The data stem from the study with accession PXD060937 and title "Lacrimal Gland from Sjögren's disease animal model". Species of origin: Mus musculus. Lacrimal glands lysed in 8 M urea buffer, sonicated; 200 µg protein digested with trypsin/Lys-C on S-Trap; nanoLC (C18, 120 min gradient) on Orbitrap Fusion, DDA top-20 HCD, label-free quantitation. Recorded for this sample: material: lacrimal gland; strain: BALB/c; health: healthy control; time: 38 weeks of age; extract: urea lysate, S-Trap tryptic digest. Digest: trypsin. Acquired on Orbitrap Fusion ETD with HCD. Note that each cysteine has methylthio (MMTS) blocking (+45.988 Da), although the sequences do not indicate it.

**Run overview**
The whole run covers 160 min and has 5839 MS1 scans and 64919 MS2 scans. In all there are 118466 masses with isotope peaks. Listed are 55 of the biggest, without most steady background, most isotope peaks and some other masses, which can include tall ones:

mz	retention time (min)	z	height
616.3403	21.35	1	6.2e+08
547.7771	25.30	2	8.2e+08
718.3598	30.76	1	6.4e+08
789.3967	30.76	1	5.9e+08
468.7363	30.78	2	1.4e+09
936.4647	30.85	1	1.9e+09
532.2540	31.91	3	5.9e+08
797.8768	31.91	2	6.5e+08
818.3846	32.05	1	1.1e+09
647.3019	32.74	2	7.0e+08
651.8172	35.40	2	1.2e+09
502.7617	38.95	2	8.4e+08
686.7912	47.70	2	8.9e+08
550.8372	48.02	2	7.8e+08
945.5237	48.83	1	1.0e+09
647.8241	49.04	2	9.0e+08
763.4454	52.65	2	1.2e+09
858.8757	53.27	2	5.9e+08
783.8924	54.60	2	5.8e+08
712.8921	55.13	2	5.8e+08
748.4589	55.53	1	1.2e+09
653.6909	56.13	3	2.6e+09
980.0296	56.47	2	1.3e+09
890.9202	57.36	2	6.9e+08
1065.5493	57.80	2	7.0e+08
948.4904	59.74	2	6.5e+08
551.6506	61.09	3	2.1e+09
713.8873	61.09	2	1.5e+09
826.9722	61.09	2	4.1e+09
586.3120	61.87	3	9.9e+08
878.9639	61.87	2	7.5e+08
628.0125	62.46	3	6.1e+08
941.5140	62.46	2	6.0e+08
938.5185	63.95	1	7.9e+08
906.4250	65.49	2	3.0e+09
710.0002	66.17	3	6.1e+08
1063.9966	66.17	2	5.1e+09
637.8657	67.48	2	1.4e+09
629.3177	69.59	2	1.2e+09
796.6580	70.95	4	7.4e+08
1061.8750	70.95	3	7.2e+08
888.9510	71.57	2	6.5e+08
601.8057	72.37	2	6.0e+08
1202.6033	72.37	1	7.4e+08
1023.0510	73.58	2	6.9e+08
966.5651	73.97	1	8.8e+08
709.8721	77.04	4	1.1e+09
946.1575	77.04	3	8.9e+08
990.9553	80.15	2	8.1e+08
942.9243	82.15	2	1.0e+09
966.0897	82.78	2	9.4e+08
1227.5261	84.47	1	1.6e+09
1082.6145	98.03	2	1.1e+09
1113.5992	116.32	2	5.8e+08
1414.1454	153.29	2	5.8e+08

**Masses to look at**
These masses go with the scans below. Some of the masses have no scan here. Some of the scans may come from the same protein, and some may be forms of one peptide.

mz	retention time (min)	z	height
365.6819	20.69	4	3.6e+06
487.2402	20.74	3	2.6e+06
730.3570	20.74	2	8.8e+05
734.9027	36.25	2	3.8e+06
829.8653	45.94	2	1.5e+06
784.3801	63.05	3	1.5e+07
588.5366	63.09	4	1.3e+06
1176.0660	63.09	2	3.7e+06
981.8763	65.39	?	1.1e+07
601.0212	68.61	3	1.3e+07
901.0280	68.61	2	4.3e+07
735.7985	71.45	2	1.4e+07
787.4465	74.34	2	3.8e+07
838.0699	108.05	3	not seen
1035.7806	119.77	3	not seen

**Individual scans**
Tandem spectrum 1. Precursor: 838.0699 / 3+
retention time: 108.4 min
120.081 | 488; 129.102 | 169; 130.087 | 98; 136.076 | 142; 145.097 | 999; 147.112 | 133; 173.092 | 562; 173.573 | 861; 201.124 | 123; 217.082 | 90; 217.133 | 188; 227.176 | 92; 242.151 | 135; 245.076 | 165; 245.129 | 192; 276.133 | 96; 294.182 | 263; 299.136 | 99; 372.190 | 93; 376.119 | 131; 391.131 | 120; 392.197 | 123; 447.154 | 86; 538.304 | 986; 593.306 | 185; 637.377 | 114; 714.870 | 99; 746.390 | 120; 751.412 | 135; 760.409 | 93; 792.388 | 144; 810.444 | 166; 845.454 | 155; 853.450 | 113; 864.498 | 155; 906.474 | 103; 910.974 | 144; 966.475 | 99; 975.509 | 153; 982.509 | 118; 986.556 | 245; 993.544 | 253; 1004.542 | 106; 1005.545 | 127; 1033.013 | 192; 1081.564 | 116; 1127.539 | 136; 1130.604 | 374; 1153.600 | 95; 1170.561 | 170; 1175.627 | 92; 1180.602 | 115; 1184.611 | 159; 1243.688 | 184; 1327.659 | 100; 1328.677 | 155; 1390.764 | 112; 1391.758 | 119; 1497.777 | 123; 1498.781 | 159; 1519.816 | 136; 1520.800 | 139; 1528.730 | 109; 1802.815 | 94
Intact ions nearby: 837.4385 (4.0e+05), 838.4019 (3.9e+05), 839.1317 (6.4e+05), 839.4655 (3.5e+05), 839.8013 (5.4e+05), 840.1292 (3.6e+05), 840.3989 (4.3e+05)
Proposed peptides:
  TASGMDEMAVEFLHELNVPFFK: confident
From: N-acetylneuraminate-9-phosphate synthase (Nans, Q99J77)
Marked peaks: 145.097: a2, 538.304: y4, 173.092: b2, 120.081: immonium F, 1130.604: y9, 294.182: y2, 993.544: y8, 1033.013: y17(2+), 245.129: int. PF, 217.133: int. PF-CO, 1243.688: y10, 1170.561: y20(2+), 129.102: y1-H2O, 245.076: int. DE, 864.498: y7, 845.454: y14(2+), 975.509: y16(2+), 910.974: y15(2+), 1519.816: y12, 751.412: y6, 147.112: y1, 376.119: int. MDE, 392.197: int. PFF, 391.131: int. SGMD, 1391.758: y11 iso1, 637.377: y5, 1390.764: y11, 966.475: y16-H2O(2+), 299.136: b4-H2O, 130.087: y1-NH3, 760.409: y12(2+), 217.082: int. DE-CO, 447.154: int. DEMA

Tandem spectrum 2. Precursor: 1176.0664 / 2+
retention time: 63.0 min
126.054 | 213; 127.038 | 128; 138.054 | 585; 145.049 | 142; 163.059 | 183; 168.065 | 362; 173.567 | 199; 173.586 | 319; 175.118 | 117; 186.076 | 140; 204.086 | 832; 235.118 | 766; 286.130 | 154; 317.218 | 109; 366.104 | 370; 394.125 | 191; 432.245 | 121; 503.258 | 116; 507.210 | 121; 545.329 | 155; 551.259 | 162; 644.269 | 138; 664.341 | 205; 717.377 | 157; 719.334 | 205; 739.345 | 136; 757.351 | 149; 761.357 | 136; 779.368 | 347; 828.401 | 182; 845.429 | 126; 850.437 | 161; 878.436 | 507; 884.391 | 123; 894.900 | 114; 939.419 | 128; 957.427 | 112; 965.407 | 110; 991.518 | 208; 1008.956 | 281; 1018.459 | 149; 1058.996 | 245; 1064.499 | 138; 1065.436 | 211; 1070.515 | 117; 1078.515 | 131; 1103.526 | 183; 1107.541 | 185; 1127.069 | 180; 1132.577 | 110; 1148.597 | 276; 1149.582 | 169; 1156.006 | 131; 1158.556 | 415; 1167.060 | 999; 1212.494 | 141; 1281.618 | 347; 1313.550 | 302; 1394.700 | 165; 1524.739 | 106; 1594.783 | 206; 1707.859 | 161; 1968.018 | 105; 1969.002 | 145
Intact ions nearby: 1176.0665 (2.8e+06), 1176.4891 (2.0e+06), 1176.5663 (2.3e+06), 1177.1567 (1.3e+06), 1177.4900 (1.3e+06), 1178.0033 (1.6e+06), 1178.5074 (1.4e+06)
Proposed peptides:
  HPCFIIAEIGQNHQGDIDVAK: confident
From: N-acetylneuraminate-9-phosphate synthase (Nans, Q99J77)
Marked peaks: 1167.060: parent-H2O(2+), 235.118: b2, 366.104: b3-H2O, 1281.618: y12, 1008.956: b18-H2O(2+), 1594.783: y15, 394.125: int. PCF, 1107.541: y20(2+), 1394.700: y13, 1707.859: y16, 717.377: y7, 545.329: y5, 757.351: b6, 644.269: b5, 739.345: b6-H2O, 939.419: b8-H2O, 845.429: y8, 432.245: y4, 507.210: int. PCFI, 1070.515: b9, 894.900: b16-H2O(2+), 957.427: b8, 317.218: y3, 1968.018: y18

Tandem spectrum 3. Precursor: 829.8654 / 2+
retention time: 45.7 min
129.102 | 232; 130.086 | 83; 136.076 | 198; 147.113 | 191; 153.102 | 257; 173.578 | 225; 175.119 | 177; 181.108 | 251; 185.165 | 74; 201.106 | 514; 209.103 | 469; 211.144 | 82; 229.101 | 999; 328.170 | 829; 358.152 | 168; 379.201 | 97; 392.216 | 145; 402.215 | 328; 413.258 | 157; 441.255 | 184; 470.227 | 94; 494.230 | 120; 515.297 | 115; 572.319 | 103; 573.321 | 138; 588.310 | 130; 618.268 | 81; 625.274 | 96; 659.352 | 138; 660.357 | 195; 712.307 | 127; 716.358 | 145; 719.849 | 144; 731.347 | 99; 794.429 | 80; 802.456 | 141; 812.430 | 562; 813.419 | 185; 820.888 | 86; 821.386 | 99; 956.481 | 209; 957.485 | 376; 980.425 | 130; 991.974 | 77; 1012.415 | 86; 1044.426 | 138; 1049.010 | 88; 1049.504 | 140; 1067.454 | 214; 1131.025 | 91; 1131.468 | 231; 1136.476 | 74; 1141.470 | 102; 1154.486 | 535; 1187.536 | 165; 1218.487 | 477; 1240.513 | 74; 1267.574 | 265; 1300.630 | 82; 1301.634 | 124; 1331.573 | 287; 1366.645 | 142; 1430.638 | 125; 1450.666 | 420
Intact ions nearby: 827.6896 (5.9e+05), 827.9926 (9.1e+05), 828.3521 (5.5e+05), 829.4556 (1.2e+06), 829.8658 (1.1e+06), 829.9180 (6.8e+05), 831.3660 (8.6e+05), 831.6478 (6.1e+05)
Proposed peptides:
  PMVISSGM(ox)QSMDTMK: confident
From: N-acetylneuraminate-9-phosphate synthase (Nans, Q99J77)
Marked peaks: 229.101: b2, 328.170: b3, 1154.486: y11-CH4SO, 201.106: a2, 1218.487: y11, 1331.573: y12, 1267.574: y12-CH4SO, 129.102: y1-H2O, 1131.468: y10, 1067.454: y10-CH4SO, 147.113: y1, 441.255: b4, 413.258: a4, 1366.645: y13-CH4SO, 1044.426: y9, 980.425: y9-CH4SO, 712.307: y6, 1430.638: y13, 494.230: y4, 379.201: y3, 625.274: y5, 130.086: y1-NH3

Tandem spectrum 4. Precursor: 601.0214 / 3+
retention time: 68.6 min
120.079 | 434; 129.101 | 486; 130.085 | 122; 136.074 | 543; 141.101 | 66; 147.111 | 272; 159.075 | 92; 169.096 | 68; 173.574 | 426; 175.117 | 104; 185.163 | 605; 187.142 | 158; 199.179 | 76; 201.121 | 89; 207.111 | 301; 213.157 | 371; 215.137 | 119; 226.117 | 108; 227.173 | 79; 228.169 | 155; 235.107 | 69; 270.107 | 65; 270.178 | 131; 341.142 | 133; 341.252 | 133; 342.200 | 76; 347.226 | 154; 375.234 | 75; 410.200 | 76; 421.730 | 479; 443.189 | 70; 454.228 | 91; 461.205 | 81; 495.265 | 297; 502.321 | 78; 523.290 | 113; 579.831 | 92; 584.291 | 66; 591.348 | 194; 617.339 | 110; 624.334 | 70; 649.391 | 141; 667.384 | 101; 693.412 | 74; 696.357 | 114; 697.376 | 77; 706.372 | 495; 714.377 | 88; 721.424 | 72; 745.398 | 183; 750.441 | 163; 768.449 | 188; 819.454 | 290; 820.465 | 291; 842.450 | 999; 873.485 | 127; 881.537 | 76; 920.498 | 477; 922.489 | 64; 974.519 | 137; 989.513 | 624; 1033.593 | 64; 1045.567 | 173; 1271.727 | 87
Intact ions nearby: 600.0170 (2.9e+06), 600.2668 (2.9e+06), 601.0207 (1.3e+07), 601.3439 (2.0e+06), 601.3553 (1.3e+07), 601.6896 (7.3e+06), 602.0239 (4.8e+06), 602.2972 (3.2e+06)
Proposed peptides:
  VKIPAGTTLTLDMLTVK: confident
From: N-acetylneuraminate-9-phosphate synthase (Nans, Q99J77)
Marked peaks: 706.372: y6, 129.101: y1-H2O, 920.498: y8, 819.454: y7, 147.111: y1, 591.348: y5, 768.449: b8, 750.441: b8-H2O, 228.169: b2, 347.226: y3, 649.391: b7-H2O, 341.252: b3, 130.085: y1-NH3, 226.117: int. PAG, 461.205: int. TLDM, 881.537: b9, 1033.593: y9

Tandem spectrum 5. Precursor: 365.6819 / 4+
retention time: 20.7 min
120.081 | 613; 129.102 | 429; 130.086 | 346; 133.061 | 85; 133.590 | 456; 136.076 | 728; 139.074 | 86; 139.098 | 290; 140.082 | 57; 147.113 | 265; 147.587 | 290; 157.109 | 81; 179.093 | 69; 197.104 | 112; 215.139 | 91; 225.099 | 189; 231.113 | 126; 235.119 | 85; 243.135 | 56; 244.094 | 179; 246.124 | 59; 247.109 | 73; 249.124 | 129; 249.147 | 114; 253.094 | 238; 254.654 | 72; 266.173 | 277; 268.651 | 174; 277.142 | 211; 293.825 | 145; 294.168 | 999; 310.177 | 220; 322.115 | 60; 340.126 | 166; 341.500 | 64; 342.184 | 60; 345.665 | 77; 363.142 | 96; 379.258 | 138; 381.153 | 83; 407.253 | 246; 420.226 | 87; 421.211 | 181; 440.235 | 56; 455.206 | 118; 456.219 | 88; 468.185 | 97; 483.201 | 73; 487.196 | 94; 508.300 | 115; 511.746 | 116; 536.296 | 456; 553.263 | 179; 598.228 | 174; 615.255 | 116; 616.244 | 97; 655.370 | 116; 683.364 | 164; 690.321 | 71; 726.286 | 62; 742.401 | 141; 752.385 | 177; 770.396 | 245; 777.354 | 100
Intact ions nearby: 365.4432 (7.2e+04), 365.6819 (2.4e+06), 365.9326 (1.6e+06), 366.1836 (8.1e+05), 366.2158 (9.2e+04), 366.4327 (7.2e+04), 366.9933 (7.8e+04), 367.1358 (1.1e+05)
Proposed peptides:
  RHLEFSHDQYK: confident
From: N-acetylneuraminate-9-phosphate synthase (Nans, Q99J77)
Marked peaks: 294.168: b2, 136.076: immonium Y, 120.081: immonium F, 536.296: b4, 129.102: y1-H2O, 130.086: y1-NH3, 147.587: b2(2+), 266.173: a2, 147.113: y1, 407.253: b3, 770.396: b6, 253.094: int. HD, 310.177: y2, 277.142: b2-NH3, 225.099: int. SH, 421.211: y3-NH3, 553.263: y4, 244.094: int. DQ, 752.385: b6-H2O, 268.651: b4(2+), 340.126: int. SHD, 683.364: b5, 742.401: a6, 379.258: a3, 511.746: b8(2+), 655.370: a5, 508.300: a4, 197.104: int. SH-CO, 777.354: y6, 468.185: int. SHDQ, 487.196: int. FSHD, 215.139: int. LE-CO, 420.226: y3-H2O, 139.074: b2-NH3(2+), 381.153: int. HDQ, 345.665: y5(2+), 690.321: y5, 341.500: b8(3+), 322.115: int. SHD-H2O, 342.184: b5(2+), 243.135: int. LE

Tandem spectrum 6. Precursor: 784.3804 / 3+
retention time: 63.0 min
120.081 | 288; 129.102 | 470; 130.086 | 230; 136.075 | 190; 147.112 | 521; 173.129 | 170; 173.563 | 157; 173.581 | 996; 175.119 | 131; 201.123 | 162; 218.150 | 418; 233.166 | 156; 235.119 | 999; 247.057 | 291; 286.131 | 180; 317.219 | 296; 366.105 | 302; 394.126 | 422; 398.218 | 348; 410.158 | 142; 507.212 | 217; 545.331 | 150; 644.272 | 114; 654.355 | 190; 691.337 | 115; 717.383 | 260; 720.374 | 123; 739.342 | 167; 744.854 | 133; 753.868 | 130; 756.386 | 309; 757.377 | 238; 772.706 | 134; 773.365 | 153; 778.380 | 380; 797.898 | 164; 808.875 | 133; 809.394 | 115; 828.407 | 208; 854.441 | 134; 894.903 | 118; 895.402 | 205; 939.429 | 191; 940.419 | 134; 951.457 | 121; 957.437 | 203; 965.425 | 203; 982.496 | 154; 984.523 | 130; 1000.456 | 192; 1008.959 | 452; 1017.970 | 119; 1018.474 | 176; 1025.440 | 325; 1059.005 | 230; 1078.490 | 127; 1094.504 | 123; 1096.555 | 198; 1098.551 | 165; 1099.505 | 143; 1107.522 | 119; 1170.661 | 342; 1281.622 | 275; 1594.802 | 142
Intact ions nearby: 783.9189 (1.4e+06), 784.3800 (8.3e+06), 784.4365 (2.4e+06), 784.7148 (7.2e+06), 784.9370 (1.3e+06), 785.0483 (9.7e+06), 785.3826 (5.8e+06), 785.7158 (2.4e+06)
The same neutral mass as scan 2, at another charge and at about the same time. Recurring here: that scan's b5, b8, y3, y5, y7, y12, y15 and y20(2+).
Proposed peptides:
  HPCFIIAEIGQNHQGDIDVAK: confident
From: N-acetylneuraminate-9-phosphate synthase (Nans, Q99J77)
Marked peaks: 235.119: b2, 147.112: y1, 129.102: y1-H2O, 1008.959: b18-H2O(2+), 394.126: int. PCF, 218.150: y2, 778.380: parent-H2O(3+), 366.105: b3-H2O, 317.219: y3, 247.057: int. PC, 120.081: immonium F, 1281.622: y12, 717.383: y7, 1059.005: y19(2+), 130.086: y1-NH3, 507.212: int. PCFI, 828.407: y8-NH3, 895.402: b16-NH3(2+), 957.437: b8, 1096.555: y10, 939.429: b8-H2O, 1018.474: b18(2+) iso1, 739.342: b6-H2O, 1098.551: y20-H2O(2+), 797.898: y15(2+), 201.123: y2-NH3, 982.496: y9, 545.331: y5, 410.158: int. CFI, 1594.802: y15, 854.441: y16(2+), 808.875: b14-H2O(2+), 744.854: b13-H2O(2+), 753.868: b13(2+), 984.523: y18(2+), 1094.504: b20-NH3(2+), 951.457: b17-H2O(2+), 1017.970: b18(2+), 1107.522: y20(2+), 894.903: b16-H2O(2+), 691.337: int. PCFIIA, 644.272: b5

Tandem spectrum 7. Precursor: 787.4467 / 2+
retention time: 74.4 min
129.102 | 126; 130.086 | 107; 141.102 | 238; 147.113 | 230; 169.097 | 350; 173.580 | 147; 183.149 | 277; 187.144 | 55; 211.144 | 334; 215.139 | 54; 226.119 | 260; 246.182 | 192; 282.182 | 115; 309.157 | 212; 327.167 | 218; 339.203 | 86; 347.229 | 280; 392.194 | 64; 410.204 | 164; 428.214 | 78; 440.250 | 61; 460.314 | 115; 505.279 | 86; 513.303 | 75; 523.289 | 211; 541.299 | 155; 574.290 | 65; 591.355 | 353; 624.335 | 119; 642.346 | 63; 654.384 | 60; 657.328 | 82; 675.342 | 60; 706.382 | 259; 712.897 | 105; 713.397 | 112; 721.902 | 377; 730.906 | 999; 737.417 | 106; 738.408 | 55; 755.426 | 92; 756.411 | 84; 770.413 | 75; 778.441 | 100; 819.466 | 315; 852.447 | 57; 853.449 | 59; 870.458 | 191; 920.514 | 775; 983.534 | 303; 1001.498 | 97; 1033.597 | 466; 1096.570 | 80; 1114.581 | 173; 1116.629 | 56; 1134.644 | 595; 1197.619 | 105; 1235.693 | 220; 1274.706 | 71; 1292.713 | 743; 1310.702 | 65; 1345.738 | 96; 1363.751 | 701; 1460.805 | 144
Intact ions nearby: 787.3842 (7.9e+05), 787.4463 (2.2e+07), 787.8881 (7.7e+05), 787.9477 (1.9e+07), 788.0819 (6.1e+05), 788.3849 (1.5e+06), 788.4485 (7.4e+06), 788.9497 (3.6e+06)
Compared with scan 4, the neutral mass is about 227.16 Da lighter. Shared peaks include that scan's y1, y3, y5, y6, y7, y8 and y9. Shifted by that mass: that scan's b8 to 541.299 (b6 here), b9 to 654.384 (b7 here).
Proposed peptides:
  IPAGTTLTLDMLTVK: confident
From: N-acetylneuraminate-9-phosphate synthase (Nans, Q99J77)
Marked peaks: 730.906: y14(2+), 920.514: y8, 1292.713: y12, 1363.751: y13, 1134.644: y10, 1033.597: y9, 721.902: y14-H2O(2+), 591.355: y5, 169.097: int. PA, 211.144: b2, 819.466: y7, 983.534: b10, 347.229: y3, 183.149: a2, 226.119: int. PAG, 706.382: y6, 141.102: int. PA-CO, 147.113: y1, 1235.693: y11, 327.167: int. PAGT, 523.289: b6-H2O, 246.182: y2, 1114.581: b11, 541.299: b6, 1460.805: y14, 129.102: y1-H2O, 282.182: b3, 460.314: y4, 130.086: y1-NH3, 737.417: b8-H2O, 778.441: parent-H2O(2+), 1345.738: y13-H2O, 755.426: b8, 339.203: b4, 1096.570: b11-H2O, 428.214: int. PAGTT, 513.303: a6, 1274.706: y12-H2O, 1310.702: b13-H2O, 440.250: b5, 654.384: b7, 1116.629: y10-H2O, 187.144: int. TL-CO, 215.139: int. TL

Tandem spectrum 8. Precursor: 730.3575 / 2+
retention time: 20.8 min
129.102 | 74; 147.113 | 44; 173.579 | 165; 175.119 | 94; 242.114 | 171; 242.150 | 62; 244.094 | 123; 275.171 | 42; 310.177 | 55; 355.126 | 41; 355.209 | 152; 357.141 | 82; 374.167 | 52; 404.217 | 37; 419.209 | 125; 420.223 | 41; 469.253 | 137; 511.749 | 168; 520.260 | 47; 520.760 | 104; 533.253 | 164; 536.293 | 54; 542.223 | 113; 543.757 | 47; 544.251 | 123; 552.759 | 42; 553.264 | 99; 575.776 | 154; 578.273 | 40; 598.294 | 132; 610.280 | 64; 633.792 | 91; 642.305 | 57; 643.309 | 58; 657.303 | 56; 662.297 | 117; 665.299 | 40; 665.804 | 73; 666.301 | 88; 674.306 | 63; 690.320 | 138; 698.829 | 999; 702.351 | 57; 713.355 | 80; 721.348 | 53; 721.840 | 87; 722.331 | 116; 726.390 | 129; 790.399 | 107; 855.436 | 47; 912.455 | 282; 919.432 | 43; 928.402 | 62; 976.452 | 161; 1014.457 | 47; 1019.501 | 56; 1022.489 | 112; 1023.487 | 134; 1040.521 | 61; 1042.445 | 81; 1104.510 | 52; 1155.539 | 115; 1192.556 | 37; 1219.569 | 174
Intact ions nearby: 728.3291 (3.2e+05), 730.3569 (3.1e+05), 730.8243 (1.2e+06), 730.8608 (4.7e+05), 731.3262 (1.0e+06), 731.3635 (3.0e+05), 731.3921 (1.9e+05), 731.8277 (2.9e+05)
Same neutral mass as scan 5, in a different charge state and at about the same time. The peaks in common include that scan's b4, b8(2+), y1, y2, y4 and y5.
Proposed peptides:
  RHLEFSHDQYK: confident
From: N-acetylneuraminate-9-phosphate synthase (Nans, Q99J77)
Marked peaks: 511.749: b8(2+), 575.776: b9(2+), 690.320: y5, 1023.487: b8 iso1, 1022.489: b8, 553.264: y4, 721.840: parent-NH3(2+), 129.102: y1-H2O, 643.309: y10-H2O(2+), 657.303: b10(2+), 310.177: y2, 536.293: b4, 721.348: parent-H2O(2+), 147.113: y1, 420.223: y3-H2O

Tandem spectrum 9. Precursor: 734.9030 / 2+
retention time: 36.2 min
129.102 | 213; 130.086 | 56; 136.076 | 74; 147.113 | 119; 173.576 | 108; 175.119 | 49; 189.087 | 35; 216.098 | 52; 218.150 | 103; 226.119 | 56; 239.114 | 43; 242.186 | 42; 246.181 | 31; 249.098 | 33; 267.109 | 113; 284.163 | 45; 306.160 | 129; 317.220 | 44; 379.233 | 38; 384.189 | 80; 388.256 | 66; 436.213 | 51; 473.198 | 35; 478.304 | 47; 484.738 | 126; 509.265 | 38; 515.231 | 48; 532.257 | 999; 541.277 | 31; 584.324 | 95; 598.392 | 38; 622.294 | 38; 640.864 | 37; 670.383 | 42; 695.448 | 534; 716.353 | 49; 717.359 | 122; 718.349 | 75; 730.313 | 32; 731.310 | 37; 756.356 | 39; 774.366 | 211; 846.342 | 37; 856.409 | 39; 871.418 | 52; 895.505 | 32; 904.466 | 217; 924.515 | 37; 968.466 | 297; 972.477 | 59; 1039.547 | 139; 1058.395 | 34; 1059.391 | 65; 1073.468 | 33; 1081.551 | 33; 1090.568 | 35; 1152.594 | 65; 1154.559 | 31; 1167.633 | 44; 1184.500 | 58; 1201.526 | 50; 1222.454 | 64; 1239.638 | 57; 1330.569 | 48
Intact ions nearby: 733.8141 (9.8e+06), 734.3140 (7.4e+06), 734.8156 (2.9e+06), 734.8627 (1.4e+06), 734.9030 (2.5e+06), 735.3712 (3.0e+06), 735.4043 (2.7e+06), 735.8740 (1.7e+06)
Proposed peptides:
  STLKDNDPPIAVAK: confident
From: Protein disulfide-isomerase A4 (Pdia4, P08003)
Marked peaks: 695.448: y7, 968.466: b9, 129.102: y1-H2O, 774.366: b7, 1039.547: y10, 484.738: b9(2+), 147.113: y1, 218.150: y2, 584.324: y11(2+), 388.256: y4, 1152.594: b11, 130.086: y1-NH3, 871.418: b8, 436.213: b8(2+), 478.304: int. PPIAV, 284.163: b3-H2O, 317.220: y3, 1167.633: y11, 756.356: b7-H2O, 598.392: y6, 379.233: int. PPIA, 640.864: y12(2+), 924.515: y9, 189.087: b2, 473.198: int. KDND, 1081.551: b10, 541.277: b10(2+)

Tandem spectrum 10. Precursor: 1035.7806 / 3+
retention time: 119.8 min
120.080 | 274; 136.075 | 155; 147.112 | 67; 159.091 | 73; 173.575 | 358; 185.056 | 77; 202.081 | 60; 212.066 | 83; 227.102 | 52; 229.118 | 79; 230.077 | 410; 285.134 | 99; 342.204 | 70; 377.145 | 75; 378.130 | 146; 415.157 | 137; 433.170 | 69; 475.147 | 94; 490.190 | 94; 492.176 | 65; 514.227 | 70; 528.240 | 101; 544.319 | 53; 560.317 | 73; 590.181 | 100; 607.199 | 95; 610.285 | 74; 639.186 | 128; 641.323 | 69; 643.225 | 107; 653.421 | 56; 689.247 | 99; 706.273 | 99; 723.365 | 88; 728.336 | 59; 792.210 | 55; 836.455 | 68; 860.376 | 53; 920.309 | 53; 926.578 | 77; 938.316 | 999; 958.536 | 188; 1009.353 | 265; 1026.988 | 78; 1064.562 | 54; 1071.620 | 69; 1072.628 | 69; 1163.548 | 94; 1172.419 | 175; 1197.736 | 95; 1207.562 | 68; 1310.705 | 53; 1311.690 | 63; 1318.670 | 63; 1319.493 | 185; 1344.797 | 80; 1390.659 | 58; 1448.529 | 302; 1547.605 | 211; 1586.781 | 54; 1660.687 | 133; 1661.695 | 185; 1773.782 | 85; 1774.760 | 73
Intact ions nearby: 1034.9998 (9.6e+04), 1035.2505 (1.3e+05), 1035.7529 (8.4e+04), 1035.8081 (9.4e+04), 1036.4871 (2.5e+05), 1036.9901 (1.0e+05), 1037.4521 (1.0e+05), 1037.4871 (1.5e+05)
Proposed peptides:
  DNFDDVVNNADIILVEFYAP(ox)WCGHCK: possible
  DNFDDVVNNADIILVEFYAPW(ox)CGHCK: unlikely
Same sequence; the site is what is uncertain.
From: Protein disulfide-isomerase A4 (Pdia4, P08003), if the peptide is right
Marked peaks, assuming the first: 938.316: y7, 230.077: b2, 1448.529: y11, 120.080: immonium F, 1009.353: y8, 1547.605: y12, 1319.493: y10, 1661.695: y13 iso1, 1172.419: y9, 136.075: immonium Y, 378.130: int. FDD, 415.157: y3-H2O, 1660.687: y13, 639.186: y5, 590.181: b5-NH3, 706.273: b6, 689.247: b6-NH3, 607.199: b5, 475.147: b4-NH3, 490.190: y4, 1773.782: y14, 212.066: b2-H2O, 229.118: int. DI, 377.145: b3, 159.091: immonium W, 342.204: int. DII, 433.170: y3, 147.112: y1, 492.176: b4, 202.081: a2, 792.210: int. P(ox)WCGHC

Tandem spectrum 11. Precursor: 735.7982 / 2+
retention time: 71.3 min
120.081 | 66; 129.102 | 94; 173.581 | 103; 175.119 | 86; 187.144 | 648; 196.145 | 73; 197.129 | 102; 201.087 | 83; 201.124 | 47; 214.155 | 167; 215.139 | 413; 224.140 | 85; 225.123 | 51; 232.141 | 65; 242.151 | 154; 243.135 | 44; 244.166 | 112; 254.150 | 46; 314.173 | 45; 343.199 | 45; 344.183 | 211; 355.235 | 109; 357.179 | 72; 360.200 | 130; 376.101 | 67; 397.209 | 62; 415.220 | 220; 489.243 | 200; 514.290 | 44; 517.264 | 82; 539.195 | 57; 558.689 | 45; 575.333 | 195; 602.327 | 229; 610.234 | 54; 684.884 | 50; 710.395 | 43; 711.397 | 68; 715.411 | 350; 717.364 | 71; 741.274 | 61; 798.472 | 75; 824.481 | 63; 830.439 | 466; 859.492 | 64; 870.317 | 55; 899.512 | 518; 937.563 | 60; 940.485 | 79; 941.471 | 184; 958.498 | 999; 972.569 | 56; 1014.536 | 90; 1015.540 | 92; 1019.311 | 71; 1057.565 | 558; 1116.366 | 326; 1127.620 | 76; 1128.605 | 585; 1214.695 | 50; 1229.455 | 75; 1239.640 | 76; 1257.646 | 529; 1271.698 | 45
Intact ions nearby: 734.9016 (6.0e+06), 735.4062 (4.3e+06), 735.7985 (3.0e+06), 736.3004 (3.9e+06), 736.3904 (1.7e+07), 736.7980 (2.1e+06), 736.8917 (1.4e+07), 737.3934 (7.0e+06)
Proposed peptides:
  QLLPCEMACNEK: probable
From: N-acetylneuraminate-9-phosphate synthase (Nans, Q99J77)
Marked peaks: 1116.366: y9, 214.155: a2, 242.151: b2, 355.235: b3, 129.102: y1-H2O, 224.140: b2-H2O, 1229.455: y10, 1019.311: y8, 741.274: y6, 539.195: y4, 870.317: y7, 610.234: y5, 225.123: b2-NH3, 558.689: y9(2+)

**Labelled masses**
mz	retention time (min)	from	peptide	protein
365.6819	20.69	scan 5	RHLEFSHDQYK	Nans
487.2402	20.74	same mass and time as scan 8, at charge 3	RHLEFSHDQYK	Nans
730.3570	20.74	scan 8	RHLEFSHDQYK	Nans
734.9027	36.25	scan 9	STLKDNDPPIAVAK	Pdia4
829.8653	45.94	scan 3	PMVISSGM(ox)QSMDTMK	Nans
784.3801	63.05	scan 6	HPCFIIAEIGQNHQGDIDVAK	Nans
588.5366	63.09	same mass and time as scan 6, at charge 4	HPCFIIAEIGQNHQGDIDVAK	Nans
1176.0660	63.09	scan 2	HPCFIIAEIGQNHQGDIDVAK	Nans
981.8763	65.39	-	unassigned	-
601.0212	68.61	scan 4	VKIPAGTTLTLDMLTVK	Nans
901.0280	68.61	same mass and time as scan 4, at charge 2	VKIPAGTTLTLDMLTVK	Nans
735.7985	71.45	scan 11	QLLPCEMACNEK	Nans
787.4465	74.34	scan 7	IPAGTTLTLDMLTVK	Nans
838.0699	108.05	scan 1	TASGMDEMAVEFLHELNVPFFK	Nans
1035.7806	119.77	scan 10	DNFDDVVNNADIILVEFYAP(ox)WCGHCK (uncertain)	Pdia4, if the peptide is right

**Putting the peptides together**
- Scans 1, 2, 3, 4, 5, 6, 7, 8 and 11: 7 peptides of N-acetylneuraminate-9-phosphate synthase (Nans, Q99J77). These scans cover residues 17-37, 86-96, 110-131, 152-166, 279-290 and 299-315 of its 359 residues.